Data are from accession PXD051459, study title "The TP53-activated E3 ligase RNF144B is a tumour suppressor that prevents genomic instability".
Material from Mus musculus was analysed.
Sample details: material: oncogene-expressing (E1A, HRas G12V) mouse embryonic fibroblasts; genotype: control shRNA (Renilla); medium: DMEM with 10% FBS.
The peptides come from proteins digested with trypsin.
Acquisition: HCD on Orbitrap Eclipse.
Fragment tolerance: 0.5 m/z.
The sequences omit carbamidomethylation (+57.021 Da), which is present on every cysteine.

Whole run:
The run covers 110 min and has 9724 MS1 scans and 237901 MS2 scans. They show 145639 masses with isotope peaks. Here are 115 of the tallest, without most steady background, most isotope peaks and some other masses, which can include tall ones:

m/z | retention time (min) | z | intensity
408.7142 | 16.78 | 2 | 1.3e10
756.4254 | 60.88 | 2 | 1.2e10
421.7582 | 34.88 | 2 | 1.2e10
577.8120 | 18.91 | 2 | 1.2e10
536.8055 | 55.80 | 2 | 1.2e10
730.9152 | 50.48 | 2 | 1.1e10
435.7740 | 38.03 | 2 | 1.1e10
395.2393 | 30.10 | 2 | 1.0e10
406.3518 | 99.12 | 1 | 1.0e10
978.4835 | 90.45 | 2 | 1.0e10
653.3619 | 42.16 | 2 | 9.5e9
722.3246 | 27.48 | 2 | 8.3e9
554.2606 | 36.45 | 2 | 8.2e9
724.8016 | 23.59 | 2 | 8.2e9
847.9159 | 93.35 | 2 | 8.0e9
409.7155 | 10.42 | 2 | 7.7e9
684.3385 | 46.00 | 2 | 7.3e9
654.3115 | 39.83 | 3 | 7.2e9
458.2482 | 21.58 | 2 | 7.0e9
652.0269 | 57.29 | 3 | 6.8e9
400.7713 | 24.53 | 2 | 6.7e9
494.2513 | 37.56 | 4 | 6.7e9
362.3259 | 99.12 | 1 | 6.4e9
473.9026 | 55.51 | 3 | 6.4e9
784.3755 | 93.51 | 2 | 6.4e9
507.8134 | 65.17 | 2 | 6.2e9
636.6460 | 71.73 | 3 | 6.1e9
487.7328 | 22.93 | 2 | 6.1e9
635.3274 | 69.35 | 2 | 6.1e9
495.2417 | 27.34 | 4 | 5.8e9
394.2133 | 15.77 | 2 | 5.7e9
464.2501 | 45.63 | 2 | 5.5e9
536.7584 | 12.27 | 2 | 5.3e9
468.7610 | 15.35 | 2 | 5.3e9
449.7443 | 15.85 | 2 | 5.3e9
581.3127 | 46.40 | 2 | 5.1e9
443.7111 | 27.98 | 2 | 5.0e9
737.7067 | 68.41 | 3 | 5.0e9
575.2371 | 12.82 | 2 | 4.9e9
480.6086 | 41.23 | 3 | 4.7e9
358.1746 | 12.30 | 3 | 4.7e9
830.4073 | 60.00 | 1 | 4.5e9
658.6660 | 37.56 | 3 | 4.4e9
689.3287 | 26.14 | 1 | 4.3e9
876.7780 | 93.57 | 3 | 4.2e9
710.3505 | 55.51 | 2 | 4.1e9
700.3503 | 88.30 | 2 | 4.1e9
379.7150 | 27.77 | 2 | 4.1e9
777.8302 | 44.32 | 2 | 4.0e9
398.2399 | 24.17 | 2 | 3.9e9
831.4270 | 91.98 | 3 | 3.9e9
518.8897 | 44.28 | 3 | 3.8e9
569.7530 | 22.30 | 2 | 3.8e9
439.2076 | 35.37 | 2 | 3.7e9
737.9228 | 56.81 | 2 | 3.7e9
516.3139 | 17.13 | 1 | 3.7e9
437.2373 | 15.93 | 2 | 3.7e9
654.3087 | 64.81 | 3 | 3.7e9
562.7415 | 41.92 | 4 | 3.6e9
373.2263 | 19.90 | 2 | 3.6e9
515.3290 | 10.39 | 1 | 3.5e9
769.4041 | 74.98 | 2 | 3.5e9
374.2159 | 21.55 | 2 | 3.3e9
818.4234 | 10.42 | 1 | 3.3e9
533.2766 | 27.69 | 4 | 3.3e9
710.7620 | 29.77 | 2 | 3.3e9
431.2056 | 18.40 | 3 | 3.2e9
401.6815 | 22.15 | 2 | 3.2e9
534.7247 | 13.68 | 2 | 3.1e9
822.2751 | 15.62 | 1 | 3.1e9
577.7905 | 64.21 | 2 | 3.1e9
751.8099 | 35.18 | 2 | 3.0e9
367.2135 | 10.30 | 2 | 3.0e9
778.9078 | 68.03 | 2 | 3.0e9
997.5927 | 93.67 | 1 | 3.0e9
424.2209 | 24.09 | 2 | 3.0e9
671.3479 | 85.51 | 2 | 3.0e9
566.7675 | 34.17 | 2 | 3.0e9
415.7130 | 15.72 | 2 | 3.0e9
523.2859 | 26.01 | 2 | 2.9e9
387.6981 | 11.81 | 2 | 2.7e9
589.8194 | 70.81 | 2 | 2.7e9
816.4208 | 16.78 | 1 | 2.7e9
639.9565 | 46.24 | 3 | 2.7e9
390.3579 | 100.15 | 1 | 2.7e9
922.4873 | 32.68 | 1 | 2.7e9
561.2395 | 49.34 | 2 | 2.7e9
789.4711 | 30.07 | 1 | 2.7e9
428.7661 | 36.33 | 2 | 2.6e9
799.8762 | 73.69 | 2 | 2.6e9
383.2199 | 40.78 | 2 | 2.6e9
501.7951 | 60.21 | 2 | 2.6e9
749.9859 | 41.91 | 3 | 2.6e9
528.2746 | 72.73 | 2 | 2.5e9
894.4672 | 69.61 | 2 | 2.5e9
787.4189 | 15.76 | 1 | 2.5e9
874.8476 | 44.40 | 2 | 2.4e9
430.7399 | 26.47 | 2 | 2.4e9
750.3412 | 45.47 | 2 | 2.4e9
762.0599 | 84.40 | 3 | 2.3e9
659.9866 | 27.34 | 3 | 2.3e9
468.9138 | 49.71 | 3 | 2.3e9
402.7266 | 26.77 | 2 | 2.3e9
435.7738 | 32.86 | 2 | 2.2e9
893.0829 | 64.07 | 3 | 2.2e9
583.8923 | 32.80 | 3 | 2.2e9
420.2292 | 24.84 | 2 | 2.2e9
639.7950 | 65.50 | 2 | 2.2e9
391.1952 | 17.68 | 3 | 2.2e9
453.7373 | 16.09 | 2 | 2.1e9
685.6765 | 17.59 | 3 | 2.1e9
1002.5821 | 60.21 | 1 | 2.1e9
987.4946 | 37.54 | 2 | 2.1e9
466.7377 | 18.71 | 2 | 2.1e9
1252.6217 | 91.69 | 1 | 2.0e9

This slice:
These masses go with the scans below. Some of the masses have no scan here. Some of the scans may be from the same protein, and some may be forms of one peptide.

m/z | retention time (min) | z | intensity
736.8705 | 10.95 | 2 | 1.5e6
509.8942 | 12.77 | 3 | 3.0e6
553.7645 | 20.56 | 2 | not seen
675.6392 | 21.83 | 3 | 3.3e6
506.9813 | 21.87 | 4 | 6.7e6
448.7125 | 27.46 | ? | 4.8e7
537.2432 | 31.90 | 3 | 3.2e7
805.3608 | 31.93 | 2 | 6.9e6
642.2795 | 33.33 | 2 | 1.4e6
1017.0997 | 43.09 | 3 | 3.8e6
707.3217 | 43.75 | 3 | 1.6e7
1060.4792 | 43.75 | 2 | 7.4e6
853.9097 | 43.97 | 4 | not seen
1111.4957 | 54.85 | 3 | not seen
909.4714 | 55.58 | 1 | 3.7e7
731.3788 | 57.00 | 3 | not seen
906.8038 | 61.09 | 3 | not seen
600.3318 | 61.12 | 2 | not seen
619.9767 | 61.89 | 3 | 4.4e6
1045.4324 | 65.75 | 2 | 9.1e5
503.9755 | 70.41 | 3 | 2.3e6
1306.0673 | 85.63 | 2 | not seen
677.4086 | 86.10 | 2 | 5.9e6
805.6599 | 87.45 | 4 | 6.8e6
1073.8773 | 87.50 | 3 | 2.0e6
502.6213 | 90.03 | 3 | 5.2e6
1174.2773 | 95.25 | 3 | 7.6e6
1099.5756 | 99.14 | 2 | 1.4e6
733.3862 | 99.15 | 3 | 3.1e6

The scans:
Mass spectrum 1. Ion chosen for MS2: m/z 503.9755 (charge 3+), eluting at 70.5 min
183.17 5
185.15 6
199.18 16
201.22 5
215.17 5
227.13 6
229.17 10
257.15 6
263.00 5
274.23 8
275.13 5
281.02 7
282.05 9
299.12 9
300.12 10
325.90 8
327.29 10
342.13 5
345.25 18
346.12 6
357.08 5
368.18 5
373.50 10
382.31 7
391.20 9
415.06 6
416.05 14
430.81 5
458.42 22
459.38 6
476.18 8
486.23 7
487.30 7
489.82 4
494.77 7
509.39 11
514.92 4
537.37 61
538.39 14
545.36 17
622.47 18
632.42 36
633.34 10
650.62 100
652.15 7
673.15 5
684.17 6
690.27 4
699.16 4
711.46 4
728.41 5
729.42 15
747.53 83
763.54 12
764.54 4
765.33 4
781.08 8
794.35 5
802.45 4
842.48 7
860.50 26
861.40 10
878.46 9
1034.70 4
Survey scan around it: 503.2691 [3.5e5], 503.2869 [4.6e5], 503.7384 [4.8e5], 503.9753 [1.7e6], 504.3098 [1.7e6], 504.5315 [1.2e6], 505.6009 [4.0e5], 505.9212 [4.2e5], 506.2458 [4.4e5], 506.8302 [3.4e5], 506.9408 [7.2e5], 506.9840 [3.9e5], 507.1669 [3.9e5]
Peak assignments:
y2-NH3: 257.15
y2: 274.23
b6 2+: 325.90
b3: 327.29
y3: 345.25
b7-H2O 2+: 373.50
b7 2+: 382.31
y4: 458.42
y4 M+1: 459.38
a5: 509.39
b5: 537.37
b5 M+1: 538.39
y5: 545.36
a6: 622.47
y6: 632.42
y6 M+1: 633.34
b6: 650.62
y7-H2O: 729.42
y7: 747.53
b7: 763.54
b7 M+1: 764.54
y8-H2O: 842.48
y8: 860.50
y8 M+1: 861.40
b8: 878.46
What it could be:
  RLGPLLLDSSLAVR: 99%
From: HEAT repeat-containing protein 3 (Heatr3, Q8BQM4)

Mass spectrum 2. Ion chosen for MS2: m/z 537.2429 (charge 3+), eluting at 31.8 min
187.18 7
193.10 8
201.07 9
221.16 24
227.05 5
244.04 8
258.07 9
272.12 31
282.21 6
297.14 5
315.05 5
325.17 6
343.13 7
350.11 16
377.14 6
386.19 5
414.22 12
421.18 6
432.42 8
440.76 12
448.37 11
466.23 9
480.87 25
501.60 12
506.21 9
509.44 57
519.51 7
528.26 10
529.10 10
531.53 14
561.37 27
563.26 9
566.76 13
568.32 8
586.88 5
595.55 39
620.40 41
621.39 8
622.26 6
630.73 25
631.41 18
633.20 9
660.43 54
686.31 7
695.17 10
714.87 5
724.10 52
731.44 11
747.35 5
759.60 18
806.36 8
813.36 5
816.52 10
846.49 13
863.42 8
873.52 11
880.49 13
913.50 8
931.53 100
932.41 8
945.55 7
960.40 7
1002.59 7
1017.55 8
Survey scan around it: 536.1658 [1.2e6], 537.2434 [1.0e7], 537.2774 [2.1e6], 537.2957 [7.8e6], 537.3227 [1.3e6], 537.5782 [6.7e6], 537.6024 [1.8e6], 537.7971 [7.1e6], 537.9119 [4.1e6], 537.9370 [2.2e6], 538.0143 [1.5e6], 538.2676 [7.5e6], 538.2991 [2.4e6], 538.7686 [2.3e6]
Peak assignments:
a2: 193.10
b2: 221.16
y2: 272.12
y5 2+: 282.21
b3: 350.11
b4: 421.18
y8 2+: 432.42
y9 2+: 480.87
y4: 506.21
y10 2+: 509.44
p-H2O 3+: 531.53
y5: 563.26
y11 2+: 566.76
y12 2+: 595.55
y6: 620.40
y6 M+1: 621.39
y13 2+: 630.73
y14 2+: 695.17
y15-H2O 2+: 714.87
y15 2+: 724.10
b8: 747.35
y7: 806.36
y8: 863.42
y9: 960.40
y10: 1017.55
What it could be:
  YGEAGDGPGWGGPHPR: 99%
From: Valine--tRNA ligase (Vars1, Q9Z1Q9)

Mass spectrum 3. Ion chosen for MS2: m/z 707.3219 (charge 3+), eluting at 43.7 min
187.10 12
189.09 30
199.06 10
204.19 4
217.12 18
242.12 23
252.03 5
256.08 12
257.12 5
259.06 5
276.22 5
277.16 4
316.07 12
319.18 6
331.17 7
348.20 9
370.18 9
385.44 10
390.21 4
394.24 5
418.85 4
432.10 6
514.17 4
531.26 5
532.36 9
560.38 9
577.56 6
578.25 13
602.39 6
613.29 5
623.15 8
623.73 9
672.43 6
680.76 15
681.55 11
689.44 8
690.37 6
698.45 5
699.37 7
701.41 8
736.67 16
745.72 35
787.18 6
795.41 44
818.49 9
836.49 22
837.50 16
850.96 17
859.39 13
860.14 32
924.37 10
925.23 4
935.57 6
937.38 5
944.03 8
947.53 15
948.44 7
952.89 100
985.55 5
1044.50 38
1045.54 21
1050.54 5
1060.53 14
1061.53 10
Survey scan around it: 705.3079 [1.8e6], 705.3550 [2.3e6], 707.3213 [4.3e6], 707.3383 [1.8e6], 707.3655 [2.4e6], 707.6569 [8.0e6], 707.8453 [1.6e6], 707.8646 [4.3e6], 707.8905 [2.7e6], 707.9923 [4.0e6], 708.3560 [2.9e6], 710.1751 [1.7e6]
Peak assignments:
a2: 189.09
b2-H2O: 199.06
b2: 217.12
b3-H2O: 256.08
y2: 276.22
y3: 390.21
b5-H2O: 514.17
b5: 532.36
y5: 560.38
b6-H2O: 613.29
y11 2+: 623.73
y12 2+: 680.76
y6: 689.44
p-H2O 3+: 701.41
y13 2+: 745.72
y7: 818.49
y15 2+: 859.39
y16 2+: 924.37
y8: 947.53
y8 M+1: 948.44
y17 2+: 952.89
y9 or b10: 1060.53
What it could be:
  DTGEEVEDGKIEEEGLNEK: 99%
From: High mobility group nucleosome-binding domain-containing protein 5 (Hmgn5, Q9JL35)

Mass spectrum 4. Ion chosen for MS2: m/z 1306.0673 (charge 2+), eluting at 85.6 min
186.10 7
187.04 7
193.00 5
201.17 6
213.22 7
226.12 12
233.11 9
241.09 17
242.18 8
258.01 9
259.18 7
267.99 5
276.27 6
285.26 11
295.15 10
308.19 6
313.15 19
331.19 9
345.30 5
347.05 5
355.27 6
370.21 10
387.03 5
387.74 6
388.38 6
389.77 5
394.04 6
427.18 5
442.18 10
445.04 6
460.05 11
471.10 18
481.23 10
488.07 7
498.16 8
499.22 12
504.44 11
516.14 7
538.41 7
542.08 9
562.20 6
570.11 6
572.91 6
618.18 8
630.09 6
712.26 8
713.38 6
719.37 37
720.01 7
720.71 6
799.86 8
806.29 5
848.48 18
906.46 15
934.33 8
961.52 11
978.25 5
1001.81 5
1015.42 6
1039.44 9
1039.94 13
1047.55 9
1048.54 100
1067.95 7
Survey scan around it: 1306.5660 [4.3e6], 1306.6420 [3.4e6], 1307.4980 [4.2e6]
Peak assignments:
b2-H2O: 241.09
y2: 276.27
b3-H2O: 370.21
b4-H2O: 427.18
b4: 445.04
b5-H2O: 498.16
y4: 504.44
b5: 516.14
y6: 719.37
y7: 848.48
y8: 961.52
y19 2+: 1048.54
What it could be:
  EEEGAPGASWACGFSNLESQDLEK: 90%
From: Tubulin-specific chaperone C (Tbcc, Q8VCN9)

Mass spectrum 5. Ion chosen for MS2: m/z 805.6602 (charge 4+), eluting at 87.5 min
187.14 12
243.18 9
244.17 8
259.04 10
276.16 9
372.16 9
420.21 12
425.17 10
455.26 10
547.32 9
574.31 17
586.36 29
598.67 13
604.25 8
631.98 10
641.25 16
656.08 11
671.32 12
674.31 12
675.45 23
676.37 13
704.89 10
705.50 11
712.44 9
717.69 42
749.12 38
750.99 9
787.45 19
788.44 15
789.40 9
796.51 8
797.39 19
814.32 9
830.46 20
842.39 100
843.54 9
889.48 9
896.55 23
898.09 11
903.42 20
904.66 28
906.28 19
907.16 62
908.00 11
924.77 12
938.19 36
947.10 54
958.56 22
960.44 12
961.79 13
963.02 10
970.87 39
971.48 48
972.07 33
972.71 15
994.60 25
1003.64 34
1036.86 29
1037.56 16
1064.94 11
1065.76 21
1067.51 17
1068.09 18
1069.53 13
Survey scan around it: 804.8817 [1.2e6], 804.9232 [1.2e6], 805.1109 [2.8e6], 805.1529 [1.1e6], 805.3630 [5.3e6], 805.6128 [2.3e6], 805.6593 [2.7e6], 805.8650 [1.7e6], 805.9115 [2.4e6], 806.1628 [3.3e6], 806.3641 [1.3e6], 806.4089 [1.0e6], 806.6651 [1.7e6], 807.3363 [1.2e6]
Peak assignments:
y4: 420.21
b6: 586.36
y6: 604.25
y7: 717.69
y21 3+: 814.32
y8: 830.46
b16 2+ or b24 3+: 896.55
b17-H2O 2+: 938.19
b17 2+: 947.10
y9: 958.56
b18 2+: 1003.64
b10: 1065.76
b19 2+: 1067.51
What it could be:
  KSEAAVPPWVESHDEETIQQQILALSADK: 99%
From: Synapse-associated protein 1 (Syap1, Q9D5V6)

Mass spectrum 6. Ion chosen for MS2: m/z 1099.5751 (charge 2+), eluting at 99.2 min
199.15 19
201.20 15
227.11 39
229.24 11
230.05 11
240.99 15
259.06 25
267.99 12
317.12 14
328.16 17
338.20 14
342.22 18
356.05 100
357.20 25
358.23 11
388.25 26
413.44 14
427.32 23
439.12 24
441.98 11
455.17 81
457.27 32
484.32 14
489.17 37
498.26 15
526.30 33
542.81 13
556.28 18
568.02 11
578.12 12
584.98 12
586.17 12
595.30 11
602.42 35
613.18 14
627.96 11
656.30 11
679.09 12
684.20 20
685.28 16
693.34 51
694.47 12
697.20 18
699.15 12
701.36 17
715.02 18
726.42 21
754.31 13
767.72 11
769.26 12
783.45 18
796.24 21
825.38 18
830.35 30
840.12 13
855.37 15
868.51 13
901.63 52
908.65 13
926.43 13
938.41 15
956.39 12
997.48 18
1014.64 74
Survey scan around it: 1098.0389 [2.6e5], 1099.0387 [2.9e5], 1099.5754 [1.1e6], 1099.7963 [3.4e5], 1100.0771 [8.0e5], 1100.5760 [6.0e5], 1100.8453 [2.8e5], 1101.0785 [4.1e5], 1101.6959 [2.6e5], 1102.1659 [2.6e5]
Peak assignments:
b2-H2O: 240.99
b2: 259.06
y3: 317.12
b3-H2O: 342.22
y4: 388.25
b4-H2O: 439.12
b4: 457.27
y5: 489.17
b5: 586.17
y6: 602.42
y14 2+: 693.34
b6-H2O: 697.20
y7: 701.36
b7-H2O: 796.24
y8: 830.35
y9: 901.63
b9-H2O: 938.41
b9: 956.39
y10: 1014.64
What it could be:
  EETPEEVAAEVLAEVITAAVK: 99%
From: A-kinase anchor protein 8 (Akap8, Q9DBR0)

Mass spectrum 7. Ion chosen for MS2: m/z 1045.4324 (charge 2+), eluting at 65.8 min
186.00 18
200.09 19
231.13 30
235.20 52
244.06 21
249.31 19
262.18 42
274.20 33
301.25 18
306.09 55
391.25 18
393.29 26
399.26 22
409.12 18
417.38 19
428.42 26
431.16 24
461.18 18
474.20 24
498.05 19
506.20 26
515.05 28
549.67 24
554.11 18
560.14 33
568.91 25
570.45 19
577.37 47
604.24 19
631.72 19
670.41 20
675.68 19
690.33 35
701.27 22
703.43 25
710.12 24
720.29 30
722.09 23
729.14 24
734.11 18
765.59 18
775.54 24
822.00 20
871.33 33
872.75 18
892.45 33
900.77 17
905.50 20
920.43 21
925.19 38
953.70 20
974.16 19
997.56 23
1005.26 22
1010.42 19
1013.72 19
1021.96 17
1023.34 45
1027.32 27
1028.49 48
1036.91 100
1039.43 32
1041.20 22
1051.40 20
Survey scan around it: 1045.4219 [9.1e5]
Peak assignments:
b2: 244.06
y2: 262.18
y3: 391.25
y5: 577.37
y6: 690.33
y8: 892.45
b8: 920.43
p-H2O 2+: 1036.91
y9: 1039.43
b9: 1051.40
What it could be:
  KDEMDDDAMFTTLGEEDK: 99%
From: HEAT repeat-containing protein 5B (Heatr5b, Q8C547)

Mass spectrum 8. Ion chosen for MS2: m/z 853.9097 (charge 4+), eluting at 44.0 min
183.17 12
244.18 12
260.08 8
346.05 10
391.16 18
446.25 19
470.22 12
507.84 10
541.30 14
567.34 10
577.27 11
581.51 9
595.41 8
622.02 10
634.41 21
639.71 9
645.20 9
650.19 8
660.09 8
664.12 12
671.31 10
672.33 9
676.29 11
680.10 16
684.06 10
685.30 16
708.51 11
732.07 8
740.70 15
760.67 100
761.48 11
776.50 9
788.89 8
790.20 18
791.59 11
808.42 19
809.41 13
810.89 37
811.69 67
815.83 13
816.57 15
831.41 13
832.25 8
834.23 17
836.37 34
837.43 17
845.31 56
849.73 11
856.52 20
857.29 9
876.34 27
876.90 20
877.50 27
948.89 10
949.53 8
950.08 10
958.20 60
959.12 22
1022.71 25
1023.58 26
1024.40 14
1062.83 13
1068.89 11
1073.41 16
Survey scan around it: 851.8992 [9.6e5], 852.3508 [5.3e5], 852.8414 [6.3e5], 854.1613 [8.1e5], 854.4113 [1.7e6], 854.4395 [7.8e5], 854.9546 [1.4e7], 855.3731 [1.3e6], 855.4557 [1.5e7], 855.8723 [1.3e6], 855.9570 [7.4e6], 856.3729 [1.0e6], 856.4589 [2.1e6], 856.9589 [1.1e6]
Peak assignments:
a2 or b4 2+: 183.17
y2: 244.18
y4: 470.22
y14 2+: 760.67
b8: 808.42
y15 2+: 810.89
b15 2+: 831.41
p-H2O 4+: 849.73
y16 2+: 876.34
y17 2+: 958.20
y18 2+: 1022.71
y19 2+: 1073.41
What it could be:
  LPPGEQGESEEDTEYMTPTSRPVGVQKPEPK: 90%
From: E3 ubiquitin-protein ligase CBL (Cbl, P22682)

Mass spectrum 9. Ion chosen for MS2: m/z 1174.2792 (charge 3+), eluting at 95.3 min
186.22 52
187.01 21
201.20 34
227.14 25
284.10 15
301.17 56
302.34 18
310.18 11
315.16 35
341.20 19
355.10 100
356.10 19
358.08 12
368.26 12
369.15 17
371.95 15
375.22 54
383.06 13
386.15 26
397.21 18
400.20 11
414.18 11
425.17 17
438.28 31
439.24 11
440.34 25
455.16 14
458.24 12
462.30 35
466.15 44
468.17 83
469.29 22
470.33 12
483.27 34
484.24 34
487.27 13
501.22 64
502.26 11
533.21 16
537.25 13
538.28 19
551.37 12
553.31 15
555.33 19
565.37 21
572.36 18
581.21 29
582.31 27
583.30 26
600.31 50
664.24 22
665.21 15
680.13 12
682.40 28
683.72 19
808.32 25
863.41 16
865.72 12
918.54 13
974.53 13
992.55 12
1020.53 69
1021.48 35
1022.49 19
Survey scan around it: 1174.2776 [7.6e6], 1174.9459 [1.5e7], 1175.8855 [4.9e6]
Peak assignments:
b2: 201.20
b3: 315.16
b4-NH3: 369.15
y3: 375.22
b4: 386.15
y4: 462.30
b5-H2O: 483.27
b5: 501.22
b5 M+1: 502.26
y5: 533.21
a6: 572.36
b6: 600.31
y7: 808.32
y16 2+: 865.72
y27 3+: 974.53
y9: 1020.53
y9 M+1: 1021.48
What it could be:
  SLNADVPEQLITPLVSLGHISMLAPDQFASPMK picked at isotope +1: 90%

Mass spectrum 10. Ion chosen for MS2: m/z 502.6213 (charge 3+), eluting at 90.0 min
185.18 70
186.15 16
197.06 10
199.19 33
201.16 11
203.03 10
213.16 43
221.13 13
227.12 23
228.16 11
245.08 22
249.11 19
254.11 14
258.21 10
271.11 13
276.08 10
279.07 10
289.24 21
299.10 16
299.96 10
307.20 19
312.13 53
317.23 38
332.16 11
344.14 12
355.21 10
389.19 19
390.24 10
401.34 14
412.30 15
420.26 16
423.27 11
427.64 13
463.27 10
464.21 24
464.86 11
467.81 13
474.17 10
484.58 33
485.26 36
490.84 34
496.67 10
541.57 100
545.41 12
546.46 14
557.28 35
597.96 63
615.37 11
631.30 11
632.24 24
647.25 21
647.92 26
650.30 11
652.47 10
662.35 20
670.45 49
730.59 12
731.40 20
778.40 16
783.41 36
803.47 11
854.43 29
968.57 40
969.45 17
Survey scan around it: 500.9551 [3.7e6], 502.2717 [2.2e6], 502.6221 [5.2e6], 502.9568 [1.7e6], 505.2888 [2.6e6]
Peak assignments:
a2: 185.18
b2: 213.16
y2: 307.20
b3: 312.13
y3: 420.26
y8 2+: 485.26
p-H2O 3+: 496.67
y9 2+: 541.57
y4: 557.28
y10 2+: 597.96
y5: 670.45
y6: 783.41
y7: 854.43
y8: 968.57
y8 M+1: 969.45
What it could be:
  DPVILNALLHICK: 99%
From: VPS35 endosomal protein-sorting factor-like (Vps35l, Q8BWQ6)

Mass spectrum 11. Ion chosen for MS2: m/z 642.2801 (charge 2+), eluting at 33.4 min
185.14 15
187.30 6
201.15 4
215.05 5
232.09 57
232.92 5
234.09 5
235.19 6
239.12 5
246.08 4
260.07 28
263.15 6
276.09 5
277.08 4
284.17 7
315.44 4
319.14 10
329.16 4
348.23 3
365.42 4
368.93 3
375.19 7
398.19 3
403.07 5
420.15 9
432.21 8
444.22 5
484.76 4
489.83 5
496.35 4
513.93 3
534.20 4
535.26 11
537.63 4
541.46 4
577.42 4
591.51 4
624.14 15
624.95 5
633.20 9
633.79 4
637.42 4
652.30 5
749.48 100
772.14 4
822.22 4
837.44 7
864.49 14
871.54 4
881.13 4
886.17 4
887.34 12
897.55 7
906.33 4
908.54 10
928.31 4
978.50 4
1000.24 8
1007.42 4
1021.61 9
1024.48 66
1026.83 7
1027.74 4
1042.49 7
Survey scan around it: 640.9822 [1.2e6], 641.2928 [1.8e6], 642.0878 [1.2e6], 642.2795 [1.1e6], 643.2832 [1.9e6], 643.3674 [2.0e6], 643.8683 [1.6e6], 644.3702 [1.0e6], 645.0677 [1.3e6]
Peak assignments:
a2: 232.09
b2: 260.07
y3: 319.14
b3: 420.15
y4: 432.21
b4: 535.26
y5-H2O: 577.42
p-H2O 2+: 633.20
y6: 652.30
y7: 749.48
y8: 864.49
y9-NH3: 1007.42
y9: 1024.48
What it could be:
  CVCDPGYIGSR: 99%
From: Laminin subunit beta-1 (Lamb1, P02469)

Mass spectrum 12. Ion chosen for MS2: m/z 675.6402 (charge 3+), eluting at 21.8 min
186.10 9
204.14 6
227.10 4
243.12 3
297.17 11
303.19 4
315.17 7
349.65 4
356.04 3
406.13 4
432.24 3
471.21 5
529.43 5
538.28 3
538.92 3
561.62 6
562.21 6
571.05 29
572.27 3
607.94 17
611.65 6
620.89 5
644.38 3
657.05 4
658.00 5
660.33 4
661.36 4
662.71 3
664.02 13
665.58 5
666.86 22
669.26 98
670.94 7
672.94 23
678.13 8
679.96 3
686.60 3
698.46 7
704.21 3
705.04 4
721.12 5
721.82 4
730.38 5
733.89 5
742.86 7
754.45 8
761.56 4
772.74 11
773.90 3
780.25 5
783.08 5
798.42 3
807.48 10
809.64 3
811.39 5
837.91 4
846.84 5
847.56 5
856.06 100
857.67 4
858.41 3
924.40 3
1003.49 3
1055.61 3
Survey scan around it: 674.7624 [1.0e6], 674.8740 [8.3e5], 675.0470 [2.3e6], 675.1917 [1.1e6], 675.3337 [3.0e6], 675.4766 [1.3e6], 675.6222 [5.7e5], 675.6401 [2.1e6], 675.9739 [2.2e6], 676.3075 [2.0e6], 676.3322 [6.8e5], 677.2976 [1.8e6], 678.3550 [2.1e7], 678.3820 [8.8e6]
Peak assignments:
y2-H2O: 186.10
y2: 204.14
b3-H2O: 297.17
y3: 303.19
b3: 315.17
y4: 432.24
y15 3+: 571.05
b11 2+: 607.94
y11 2+: 620.89
b12 2+: 664.02
y6: 698.46
y14 2+: 807.48
y7: 811.39
y15 2+: 856.06
y9: 1055.61
What it could be:
  EGQPEEDGKEDLHEEVGK: 99%
From: High mobility group nucleosome-binding domain-containing protein 5 (Hmgn5, Q9JL35)

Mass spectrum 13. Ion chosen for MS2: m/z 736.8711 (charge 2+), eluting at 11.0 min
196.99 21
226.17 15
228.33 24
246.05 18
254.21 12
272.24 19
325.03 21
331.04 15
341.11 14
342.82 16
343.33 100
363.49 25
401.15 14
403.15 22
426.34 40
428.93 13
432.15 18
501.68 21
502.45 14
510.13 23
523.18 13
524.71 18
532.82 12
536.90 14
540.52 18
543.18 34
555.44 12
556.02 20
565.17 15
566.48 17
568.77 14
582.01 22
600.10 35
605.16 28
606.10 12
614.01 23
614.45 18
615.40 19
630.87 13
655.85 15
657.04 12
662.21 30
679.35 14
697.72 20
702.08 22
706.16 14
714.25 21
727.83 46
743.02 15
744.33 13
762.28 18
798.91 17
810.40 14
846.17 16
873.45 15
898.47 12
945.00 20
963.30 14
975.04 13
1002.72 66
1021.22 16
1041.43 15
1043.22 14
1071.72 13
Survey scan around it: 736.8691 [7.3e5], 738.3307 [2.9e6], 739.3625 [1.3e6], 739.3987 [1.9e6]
Peak assignments:
b2-H2O: 226.17
y2: 246.05
y3: 343.33
b5: 543.18
y5: 600.10
y11 2+: 615.40
p-H2O 2+: 727.83
b7: 744.33
b8: 873.45
b9: 1002.72
What it could be:
  RSAVENSEEQPVK: 99%
From: PX domain-containing protein kinase-like protein (Pxk, Q8BX57)

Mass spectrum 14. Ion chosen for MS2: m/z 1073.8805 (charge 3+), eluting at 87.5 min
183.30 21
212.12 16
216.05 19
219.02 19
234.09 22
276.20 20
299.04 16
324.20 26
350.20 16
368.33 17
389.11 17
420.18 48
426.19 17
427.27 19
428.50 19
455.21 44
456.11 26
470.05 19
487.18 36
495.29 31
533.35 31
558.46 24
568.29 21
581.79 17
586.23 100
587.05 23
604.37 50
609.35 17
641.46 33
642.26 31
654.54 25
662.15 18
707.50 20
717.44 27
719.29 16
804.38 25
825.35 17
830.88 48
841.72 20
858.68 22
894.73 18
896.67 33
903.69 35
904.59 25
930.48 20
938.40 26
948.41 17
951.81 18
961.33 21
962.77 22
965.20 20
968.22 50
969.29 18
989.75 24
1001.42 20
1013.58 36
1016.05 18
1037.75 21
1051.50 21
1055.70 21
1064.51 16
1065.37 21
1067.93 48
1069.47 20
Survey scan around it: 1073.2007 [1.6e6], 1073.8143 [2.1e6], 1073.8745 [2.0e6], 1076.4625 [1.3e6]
The same neutral mass as scan 5, in a different charge state and at about the same time. Recurring here: scan 5's b6, y4, y6 and y7.
Peak assignments:
b2: 216.05
y4: 420.18
b5: 487.18
y5: 533.35
b6-H2O: 568.29
b6: 586.23
b6 M+1: 587.05
y6: 604.37
b12 2+: 641.46
y7: 717.44
b16 2+: 896.67
y18 2+: 1013.58
What it could be:
  KSEAAVPPWVESHDEETIQQQILALSADK: 90%
From: Synapse-associated protein 1 (Syap1, Q9D5V6)

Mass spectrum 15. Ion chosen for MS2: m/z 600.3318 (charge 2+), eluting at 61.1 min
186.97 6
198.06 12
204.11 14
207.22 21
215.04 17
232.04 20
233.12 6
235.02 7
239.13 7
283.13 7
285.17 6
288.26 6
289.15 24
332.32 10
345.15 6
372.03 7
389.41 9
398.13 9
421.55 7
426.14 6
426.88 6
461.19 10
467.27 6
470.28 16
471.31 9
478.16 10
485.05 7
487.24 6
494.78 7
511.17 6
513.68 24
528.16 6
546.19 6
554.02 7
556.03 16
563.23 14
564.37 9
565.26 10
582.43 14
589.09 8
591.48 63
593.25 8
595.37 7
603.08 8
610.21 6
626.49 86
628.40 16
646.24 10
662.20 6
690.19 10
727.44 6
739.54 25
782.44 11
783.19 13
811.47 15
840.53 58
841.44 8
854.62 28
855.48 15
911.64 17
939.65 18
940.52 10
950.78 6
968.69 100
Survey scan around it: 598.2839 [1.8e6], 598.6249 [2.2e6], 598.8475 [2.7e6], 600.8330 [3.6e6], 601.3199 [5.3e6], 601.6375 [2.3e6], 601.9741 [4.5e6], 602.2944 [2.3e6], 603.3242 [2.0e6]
Peak assignments:
a2: 204.11
b2: 232.04
y2: 288.26
b3: 289.15
y3: 345.15
b5: 461.19
y10 2+: 485.05
p-H2O 2+: 591.48
y6: 626.49
y7: 739.54
y8: 840.53
y8 M+1: 841.44
y9: 911.64
y10-H2O: 950.78
y10: 968.69
What it could be:
  ACGATLPALGLR: 99%
From: Valine--tRNA ligase (Vars1, Q9Z1Q9)

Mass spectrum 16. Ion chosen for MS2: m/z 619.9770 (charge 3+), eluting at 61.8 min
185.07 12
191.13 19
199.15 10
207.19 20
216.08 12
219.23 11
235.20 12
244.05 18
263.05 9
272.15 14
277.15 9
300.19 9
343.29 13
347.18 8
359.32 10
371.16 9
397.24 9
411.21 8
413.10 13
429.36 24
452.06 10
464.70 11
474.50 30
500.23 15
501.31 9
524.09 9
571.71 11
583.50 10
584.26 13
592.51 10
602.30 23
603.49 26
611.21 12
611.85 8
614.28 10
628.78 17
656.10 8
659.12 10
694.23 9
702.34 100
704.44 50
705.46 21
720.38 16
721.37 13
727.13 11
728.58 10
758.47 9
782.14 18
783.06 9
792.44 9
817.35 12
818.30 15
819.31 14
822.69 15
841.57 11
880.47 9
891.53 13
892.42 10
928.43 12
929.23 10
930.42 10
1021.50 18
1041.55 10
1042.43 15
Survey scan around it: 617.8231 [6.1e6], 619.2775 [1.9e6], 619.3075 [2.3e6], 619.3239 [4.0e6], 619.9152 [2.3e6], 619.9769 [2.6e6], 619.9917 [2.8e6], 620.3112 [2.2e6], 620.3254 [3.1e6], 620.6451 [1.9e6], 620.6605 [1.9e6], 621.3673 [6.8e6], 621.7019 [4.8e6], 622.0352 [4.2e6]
Peak assignments:
a2: 207.19
b2: 235.20
y3: 359.32
y4: 474.50
y5: 603.49
p-H2O 3+: 614.28
y11 2+: 659.12
b6: 702.34
y6: 704.44
y6 M+1: 705.46
y7: 817.35
b8: 928.43
b9: 1041.55
What it could be:
  SFVAHCPELLTEDAIR: 99%
From: HEAT repeat-containing protein 5B (Heatr5b, Q8C547)

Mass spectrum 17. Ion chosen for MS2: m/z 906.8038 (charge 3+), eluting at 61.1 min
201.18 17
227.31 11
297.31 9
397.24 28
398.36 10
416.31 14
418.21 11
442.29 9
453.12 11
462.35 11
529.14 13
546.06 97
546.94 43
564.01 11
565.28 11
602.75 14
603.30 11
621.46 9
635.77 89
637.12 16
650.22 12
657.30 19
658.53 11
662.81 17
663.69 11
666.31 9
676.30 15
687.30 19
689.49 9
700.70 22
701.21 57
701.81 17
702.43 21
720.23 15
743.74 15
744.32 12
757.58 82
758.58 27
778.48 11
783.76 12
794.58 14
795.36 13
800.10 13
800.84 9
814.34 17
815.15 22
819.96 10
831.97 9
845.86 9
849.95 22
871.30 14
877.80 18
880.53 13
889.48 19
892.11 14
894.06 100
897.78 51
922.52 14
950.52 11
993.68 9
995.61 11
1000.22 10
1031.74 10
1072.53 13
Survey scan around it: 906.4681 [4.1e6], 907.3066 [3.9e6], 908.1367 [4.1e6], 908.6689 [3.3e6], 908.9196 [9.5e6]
Peak assignments:
y3: 416.31
b4: 442.29
y9 2+: 546.06
b11 2+: 635.77
b6: 650.22
y5: 657.30
b12 2+: 701.21
b13 2+: 757.58
y6: 794.58
y15 2+ or b16 2+: 897.78
y7: 922.52
y8: 993.68
What it could be:
  KIEAAHCLACDMLIPAQHQLLQR picked at isotope +2: 99%
From: A-kinase anchor protein 8 (Akap8, Q9DBR0)

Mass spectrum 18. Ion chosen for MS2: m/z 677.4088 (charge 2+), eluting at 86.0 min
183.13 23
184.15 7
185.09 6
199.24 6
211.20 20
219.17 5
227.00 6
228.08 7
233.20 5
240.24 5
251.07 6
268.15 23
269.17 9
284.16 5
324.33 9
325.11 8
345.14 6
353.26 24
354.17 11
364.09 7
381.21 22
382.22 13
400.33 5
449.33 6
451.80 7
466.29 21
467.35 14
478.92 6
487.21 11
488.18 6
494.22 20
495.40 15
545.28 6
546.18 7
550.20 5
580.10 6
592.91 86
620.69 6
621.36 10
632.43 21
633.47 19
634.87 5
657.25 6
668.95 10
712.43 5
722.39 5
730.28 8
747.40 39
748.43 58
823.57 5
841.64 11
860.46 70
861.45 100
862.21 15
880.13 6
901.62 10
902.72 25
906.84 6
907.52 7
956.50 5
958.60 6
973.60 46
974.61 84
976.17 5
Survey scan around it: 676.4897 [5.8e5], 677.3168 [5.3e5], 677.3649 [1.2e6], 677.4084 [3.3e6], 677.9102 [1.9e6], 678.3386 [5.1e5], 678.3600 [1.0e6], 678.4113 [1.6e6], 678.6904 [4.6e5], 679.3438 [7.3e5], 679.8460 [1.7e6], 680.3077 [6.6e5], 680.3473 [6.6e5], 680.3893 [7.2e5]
Compared with scan 1, this peptide measures about 156.10 Da lighter. Shared peaks include scan 1's y3, y5, y6, y7 and y8. Shifted by that mass: that scan's b5 to 381.21 (b4 here), b6 to 494.22 (b5 here), b8 to 722.39 (b7 here).
Peak assignments:
a3: 240.24
b3: 268.15
y3: 345.14
a4: 353.26
b4: 381.21
a5: 466.29
y9 2+: 487.21
b5: 494.22
y5: 545.28
y12 2+: 621.36
y6: 632.43
b7: 722.39
y7-NH3: 730.28
y7: 747.40
y8: 860.46
y9-NH3: 956.50
y9: 973.60
What it could be:
  LGPLLLDSSLAVR: 99%
From: HEAT repeat-containing protein 3 (Heatr3, Q8BQM4)

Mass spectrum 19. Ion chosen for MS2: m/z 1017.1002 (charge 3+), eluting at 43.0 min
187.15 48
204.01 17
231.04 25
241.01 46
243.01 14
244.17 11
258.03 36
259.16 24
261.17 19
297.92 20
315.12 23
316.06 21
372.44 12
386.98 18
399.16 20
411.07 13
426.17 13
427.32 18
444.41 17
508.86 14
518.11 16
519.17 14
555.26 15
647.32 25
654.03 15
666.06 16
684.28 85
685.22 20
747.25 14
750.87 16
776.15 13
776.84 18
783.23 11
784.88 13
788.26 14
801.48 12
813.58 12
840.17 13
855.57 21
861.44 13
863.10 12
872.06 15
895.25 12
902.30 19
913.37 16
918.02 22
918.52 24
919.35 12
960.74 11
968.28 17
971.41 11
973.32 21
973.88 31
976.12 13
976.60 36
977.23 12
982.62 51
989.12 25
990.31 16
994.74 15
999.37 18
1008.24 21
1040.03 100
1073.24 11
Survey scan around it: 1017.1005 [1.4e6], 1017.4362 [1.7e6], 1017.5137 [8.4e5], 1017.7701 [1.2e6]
Peak assignments:
a2 or y4 2+: 231.04
b2-H2O: 241.01
y2: 261.17
b5-H2O: 555.26
y6: 647.32
b6-H2O: 684.28
b7: 801.48
y17 2+: 918.02
b9: 971.41
y9: 976.60
y18 2+: 982.62
y19 2+: 1040.03
b20 2+: 1073.24
What it could be:
  EEGEQEVAVDEGSDENKVEAEEEGAENK: 99%
From: High mobility group nucleosome-binding domain-containing protein 5 (Hmgn5, Q9JL35)

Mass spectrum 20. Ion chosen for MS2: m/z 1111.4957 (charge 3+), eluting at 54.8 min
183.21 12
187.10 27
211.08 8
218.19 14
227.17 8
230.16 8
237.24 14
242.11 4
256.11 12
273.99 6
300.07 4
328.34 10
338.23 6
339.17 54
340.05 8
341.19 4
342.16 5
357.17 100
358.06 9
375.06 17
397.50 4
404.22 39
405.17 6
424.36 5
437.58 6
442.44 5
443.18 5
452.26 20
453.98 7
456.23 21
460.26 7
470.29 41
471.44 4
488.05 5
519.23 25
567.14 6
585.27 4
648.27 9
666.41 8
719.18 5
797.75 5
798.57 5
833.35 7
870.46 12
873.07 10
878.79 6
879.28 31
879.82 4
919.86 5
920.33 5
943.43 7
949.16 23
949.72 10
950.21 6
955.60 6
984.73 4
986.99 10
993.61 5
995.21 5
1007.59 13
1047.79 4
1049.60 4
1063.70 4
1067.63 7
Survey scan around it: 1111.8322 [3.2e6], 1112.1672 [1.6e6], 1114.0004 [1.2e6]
Peak assignments:
b2: 187.10
y2: 218.19
b3-H2O: 256.11
b4-H2O: 357.17
b4-H2O M+1: 358.06
b4: 375.06
y4: 404.22
y4 M+1: 405.17
a5: 460.26
b5-H2O: 470.29
b5-H2O M+1: 471.44
y5: 519.23
b6: 585.27
y6: 648.27
y8: 833.35
y15 2+: 870.46
y23 3+: 879.28
y16 2+: 919.86
y25 3+: 949.16
y26 3+: 986.99
b10-H2O: 1007.59
b19 2+: 1063.70
What it could be:
  DASTIPIPETKPEDVKDECNMENAEN(deam)GEAK: 90%
From: High mobility group nucleosome-binding domain-containing protein 5 (Hmgn5, Q9JL35)

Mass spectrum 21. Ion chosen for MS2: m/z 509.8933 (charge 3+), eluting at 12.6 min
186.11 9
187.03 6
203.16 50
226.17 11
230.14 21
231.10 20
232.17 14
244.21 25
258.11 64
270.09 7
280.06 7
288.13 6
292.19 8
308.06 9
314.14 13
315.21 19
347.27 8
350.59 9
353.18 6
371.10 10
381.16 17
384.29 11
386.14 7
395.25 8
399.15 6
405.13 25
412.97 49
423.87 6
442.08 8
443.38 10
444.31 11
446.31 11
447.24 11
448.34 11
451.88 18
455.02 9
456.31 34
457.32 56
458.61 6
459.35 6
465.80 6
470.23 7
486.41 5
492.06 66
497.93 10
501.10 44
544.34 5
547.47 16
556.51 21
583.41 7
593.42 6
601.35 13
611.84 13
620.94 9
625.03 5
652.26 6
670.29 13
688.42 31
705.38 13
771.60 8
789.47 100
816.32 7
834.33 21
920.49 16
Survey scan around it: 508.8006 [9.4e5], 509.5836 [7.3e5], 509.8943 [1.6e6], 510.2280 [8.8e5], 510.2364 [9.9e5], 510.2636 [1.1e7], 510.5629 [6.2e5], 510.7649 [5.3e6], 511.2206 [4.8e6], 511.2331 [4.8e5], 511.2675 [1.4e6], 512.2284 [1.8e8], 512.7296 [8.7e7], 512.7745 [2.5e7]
Peak assignments:
b3-H2O: 270.09
b3: 288.13
y5 2+: 292.19
y3: 347.27
b8 2+: 381.16
y7 2+: 384.29
b4-H2O: 399.15
y8 2+: 412.97
y4: 446.31
y9 2+: 456.31
y10 2+: 492.06
y11 2+: 556.51
y5: 583.41
y12 2+: 620.94
y6-H2O: 652.26
y6: 670.29
What it could be:
  EGTEEASGPSHVDGR: 99%
From: Tight junction-associated protein 1 (Tjap1, Q9DCD5)

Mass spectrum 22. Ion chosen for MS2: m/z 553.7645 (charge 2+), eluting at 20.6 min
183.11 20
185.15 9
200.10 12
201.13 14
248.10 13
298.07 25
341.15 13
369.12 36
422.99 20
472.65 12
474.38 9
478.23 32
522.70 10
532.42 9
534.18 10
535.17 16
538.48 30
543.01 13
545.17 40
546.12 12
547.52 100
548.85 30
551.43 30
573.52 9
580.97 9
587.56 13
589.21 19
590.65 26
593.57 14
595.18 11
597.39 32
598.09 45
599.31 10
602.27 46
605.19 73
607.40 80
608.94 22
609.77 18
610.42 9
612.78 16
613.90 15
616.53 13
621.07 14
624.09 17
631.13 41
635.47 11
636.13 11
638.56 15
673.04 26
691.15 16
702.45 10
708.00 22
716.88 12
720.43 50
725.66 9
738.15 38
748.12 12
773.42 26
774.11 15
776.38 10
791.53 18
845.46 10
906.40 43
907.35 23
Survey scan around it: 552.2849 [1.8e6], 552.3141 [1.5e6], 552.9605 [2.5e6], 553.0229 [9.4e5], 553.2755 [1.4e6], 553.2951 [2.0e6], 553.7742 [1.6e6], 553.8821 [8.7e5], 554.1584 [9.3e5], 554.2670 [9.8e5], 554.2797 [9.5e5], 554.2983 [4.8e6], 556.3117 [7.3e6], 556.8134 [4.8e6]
Peak assignments:
b2-H2O: 183.11
b2: 201.13
y2: 248.10
b3-H2O: 298.07
b4-H2O: 369.12
y4: 478.23
p-H2O 2+: 545.17
y5: 607.40
y6: 720.43
y7-H2O: 773.42
y7: 791.53
y8: 906.40
y8 M+1: 907.35
What it could be:
  EADALETETK: 99%
From: Pleckstrin homology-like domain family B member 1 (Phldb1, Q6PDH0)

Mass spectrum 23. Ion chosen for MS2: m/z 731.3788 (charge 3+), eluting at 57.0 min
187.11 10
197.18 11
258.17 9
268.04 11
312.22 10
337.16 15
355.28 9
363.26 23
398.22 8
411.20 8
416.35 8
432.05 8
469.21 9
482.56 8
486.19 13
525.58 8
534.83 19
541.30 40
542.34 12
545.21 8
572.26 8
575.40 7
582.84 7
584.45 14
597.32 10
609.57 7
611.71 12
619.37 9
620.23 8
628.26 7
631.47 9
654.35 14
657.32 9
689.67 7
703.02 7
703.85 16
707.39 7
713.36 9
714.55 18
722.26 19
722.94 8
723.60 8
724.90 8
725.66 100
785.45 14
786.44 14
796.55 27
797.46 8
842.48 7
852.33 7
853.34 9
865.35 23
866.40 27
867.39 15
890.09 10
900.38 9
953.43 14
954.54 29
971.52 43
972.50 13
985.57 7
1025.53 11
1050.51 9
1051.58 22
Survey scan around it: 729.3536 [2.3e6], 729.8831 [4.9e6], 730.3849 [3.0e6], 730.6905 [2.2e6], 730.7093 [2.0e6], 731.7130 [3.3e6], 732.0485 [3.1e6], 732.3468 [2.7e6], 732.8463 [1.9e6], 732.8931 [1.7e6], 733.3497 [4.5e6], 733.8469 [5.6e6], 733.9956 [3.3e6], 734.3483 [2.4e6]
Peak assignments:
b2: 187.11
b3: 258.17
y7 2+: 363.26
b5-H2O: 398.22
b5: 416.35
b6-H2O: 469.21
b12 2+: 534.83
y5: 541.30
y5 M+1: 542.34
b13-H2O 2+: 575.40
b13 2+: 584.45
b7-H2O: 597.32
y13 2+: 611.71
y6: 628.26
y7-H2O: 707.39
b8: 714.55
y8: 796.55
y8 M+1: 797.46
b10: 900.38
b11-H2O: 953.43
y10: 954.54
b11: 971.52
b11 M+1: 972.50
y11: 1025.53
What it could be:
  DAAGTAQVDAAPVASAAPSPPVTK: 99%
From: a variant or close relative of Tubulin-specific chaperone C (Tbcc, Q8VCN9)

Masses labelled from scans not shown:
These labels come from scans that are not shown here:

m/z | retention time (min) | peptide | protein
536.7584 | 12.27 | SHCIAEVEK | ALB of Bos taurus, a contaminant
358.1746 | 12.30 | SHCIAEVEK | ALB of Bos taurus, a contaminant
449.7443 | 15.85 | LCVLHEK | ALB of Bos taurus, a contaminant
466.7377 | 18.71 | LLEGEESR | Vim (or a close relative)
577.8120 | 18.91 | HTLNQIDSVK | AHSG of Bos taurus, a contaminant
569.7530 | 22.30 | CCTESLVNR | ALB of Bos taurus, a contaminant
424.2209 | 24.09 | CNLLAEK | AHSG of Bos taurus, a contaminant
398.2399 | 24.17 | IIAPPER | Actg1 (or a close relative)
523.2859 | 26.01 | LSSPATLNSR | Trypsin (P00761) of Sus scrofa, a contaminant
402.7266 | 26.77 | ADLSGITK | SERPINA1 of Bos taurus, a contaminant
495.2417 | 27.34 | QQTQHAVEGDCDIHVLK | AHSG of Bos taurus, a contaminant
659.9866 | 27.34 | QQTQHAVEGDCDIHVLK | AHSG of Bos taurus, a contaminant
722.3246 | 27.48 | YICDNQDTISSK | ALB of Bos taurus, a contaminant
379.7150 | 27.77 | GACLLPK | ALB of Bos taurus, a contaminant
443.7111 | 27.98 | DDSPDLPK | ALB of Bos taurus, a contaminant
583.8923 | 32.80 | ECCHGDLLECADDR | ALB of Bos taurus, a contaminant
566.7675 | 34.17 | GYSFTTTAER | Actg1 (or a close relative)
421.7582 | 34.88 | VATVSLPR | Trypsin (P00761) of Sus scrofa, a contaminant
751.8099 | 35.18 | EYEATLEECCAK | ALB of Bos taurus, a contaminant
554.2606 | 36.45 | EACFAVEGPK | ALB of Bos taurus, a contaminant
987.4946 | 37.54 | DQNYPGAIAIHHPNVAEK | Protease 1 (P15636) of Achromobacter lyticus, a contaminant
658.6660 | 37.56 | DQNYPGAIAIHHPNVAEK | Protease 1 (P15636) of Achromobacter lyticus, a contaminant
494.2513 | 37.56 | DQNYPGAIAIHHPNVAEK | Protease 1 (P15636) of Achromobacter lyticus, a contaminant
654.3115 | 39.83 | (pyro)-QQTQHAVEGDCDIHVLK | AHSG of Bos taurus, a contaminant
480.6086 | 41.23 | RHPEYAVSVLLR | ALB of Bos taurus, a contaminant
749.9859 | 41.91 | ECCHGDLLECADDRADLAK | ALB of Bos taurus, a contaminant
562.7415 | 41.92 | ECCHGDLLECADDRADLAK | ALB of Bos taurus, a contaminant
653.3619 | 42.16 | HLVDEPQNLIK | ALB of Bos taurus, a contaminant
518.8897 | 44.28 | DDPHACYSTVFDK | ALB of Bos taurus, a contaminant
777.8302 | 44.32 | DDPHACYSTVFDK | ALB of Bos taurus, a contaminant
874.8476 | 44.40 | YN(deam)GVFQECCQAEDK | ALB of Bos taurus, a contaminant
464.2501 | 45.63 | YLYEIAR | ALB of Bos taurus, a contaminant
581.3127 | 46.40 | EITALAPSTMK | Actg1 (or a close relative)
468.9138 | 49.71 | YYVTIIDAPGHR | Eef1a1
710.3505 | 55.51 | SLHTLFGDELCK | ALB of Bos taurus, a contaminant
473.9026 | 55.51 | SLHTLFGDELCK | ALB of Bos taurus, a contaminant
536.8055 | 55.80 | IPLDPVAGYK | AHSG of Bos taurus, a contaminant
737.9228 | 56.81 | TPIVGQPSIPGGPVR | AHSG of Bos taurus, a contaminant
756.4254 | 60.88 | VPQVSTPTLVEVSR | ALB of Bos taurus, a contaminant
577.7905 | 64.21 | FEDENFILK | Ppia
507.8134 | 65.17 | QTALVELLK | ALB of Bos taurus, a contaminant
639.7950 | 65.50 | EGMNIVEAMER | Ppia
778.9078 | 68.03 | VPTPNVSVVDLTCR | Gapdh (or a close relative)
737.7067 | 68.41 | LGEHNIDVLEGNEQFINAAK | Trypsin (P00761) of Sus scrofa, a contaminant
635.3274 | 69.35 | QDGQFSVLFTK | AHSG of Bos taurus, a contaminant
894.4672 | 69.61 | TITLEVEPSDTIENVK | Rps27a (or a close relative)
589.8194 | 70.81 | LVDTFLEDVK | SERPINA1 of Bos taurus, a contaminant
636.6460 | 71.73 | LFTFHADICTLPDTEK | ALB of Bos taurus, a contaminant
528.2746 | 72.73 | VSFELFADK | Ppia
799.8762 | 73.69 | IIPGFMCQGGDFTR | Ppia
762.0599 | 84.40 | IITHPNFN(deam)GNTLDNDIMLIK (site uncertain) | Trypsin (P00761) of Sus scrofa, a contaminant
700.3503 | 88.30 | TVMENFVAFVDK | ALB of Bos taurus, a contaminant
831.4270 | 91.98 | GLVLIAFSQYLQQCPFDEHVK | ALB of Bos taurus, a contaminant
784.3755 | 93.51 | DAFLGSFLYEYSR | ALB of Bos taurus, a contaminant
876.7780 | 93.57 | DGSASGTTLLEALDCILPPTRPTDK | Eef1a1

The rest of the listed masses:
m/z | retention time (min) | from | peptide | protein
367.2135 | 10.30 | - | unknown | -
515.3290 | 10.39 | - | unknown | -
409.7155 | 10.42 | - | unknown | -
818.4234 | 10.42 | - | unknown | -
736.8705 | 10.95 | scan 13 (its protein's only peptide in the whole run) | RSAVENSEEQPVK | Pxk (rests on one peptide)
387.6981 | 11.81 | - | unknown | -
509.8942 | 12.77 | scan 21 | EGTEEASGPSHVDGR | Tjap1
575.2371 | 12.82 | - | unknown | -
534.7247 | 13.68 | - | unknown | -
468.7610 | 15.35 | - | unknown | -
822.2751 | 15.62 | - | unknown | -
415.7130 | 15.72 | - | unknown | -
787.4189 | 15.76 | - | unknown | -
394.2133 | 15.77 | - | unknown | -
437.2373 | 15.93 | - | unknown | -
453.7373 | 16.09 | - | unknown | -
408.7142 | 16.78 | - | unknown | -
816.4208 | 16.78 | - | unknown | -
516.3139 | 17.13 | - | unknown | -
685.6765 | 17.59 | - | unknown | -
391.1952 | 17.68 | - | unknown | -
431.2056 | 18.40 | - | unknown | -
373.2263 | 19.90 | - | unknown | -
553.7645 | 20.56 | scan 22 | EADALETETK | Phldb1
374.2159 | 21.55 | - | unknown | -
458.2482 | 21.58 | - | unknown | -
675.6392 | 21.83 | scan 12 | EGQPEEDGKEDLHEEVGK | Hmgn5
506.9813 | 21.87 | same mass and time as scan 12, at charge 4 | EGQPEEDGKEDLHEEVGK | Hmgn5
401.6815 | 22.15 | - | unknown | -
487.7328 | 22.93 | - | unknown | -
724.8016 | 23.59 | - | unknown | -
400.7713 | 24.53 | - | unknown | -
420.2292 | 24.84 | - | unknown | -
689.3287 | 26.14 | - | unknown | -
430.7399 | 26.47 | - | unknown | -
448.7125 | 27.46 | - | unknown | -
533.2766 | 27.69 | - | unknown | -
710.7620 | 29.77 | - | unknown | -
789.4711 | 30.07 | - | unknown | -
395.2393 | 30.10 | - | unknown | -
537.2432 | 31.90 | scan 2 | YGEAGDGPGWGGPHPR | Vars1
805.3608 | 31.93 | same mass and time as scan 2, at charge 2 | YGEAGDGPGWGGPHPR | Vars1
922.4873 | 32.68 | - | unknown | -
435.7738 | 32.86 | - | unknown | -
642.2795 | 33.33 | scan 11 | CVCDPGYIGSR | Lamb1
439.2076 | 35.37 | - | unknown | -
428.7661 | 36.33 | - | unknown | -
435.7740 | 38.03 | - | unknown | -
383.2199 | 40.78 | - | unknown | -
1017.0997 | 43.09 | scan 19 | EEGEQEVAVDEGSDENKVEAEEEGAENK | Hmgn5
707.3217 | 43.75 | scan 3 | DTGEEVEDGKIEEEGLNEK | Hmgn5
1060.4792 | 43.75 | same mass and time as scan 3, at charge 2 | DTGEEVEDGKIEEEGLNEK | Hmgn5
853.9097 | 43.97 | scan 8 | LPPGEQGESEEDTEYMTPTSRPVGVQKPEPK | Cbl
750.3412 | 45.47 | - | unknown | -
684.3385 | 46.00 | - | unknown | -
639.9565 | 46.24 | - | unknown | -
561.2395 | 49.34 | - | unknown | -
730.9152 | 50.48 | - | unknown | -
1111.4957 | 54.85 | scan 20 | DASTIPIPETKPEDVKDECNMENAEN(deam)GEAK | Hmgn5
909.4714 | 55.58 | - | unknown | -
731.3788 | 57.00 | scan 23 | DAAGTAQVDAAPVASAAPSPPVTK | a variant or close relative of Tbcc
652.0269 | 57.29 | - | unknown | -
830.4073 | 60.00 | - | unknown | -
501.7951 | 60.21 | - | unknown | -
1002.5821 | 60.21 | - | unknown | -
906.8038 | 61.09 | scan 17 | KIEAAHCLACDMLIPAQHQLLQR picked at isotope +2 | Akap8
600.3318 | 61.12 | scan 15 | ACGATLPALGLR | Vars1
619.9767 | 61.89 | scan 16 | SFVAHCPELLTEDAIR | Heatr5b
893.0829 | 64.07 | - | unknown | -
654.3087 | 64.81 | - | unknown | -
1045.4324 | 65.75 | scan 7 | KDEMDDDAMFTTLGEEDK | Heatr5b
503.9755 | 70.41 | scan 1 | RLGPLLLDSSLAVR | Heatr3
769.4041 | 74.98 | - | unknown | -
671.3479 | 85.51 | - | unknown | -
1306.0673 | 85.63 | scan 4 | EEEGAPGASWACGFSNLESQDLEK | Tbcc
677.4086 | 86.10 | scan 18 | LGPLLLDSSLAVR | Heatr3
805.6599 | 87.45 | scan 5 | KSEAAVPPWVESHDEETIQQQILALSADK | Syap1
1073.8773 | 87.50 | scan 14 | KSEAAVPPWVESHDEETIQQQILALSADK | Syap1
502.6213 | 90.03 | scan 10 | DPVILNALLHICK | Vps35l
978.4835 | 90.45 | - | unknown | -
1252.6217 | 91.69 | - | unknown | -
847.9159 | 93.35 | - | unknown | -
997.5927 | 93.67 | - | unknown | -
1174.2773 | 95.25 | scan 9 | SLNADVPEQLITPLVSLGHISMLAPDQFASPMK picked at isotope +1 | -
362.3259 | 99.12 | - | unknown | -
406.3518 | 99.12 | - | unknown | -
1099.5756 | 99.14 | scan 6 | EETPEEVAAEVLAEVITAAVK | Akap8
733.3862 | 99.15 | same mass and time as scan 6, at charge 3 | EETPEEVAAEVLAEVITAAVK | Akap8
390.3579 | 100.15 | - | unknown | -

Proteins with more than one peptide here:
- Scans 1 and 18: 2 peptides of HEAT repeat-containing protein 3 (Heatr3, Q8BQM4). These scans cover residues 83-96 of its 679 residues.
- Scans 2 and 15: 2 peptides of Valine--tRNA ligase (Vars1, Q9Z1Q9). These scans cover residues 24-39 and 111-122 of its 1263 residues.
- Scans 3, 12, 19 and 20: 4 peptides of High mobility group nucleosome-binding domain-containing protein 5 (Hmgn5, Q9JL35). These scans cover residues 54-83, 143-161, 237-254 and 364-391 of its 406 residues.
- Scans 4 and 23: 2 peptides of Tubulin-specific chaperone C (Tbcc, Q8VCN9) or of its close relatives.
- Scans 6 and 17: 2 peptides of A-kinase anchor protein 8 (Akap8, Q9DBR0). These scans cover residues 472-494 and 563-583 of its 687 residues.
- Scans 7 and 16: 2 peptides of HEAT repeat-containing protein 5B (Heatr5b, Q8C547). These scans cover residues 620-635 and 1219-1236 of its 2070 residues.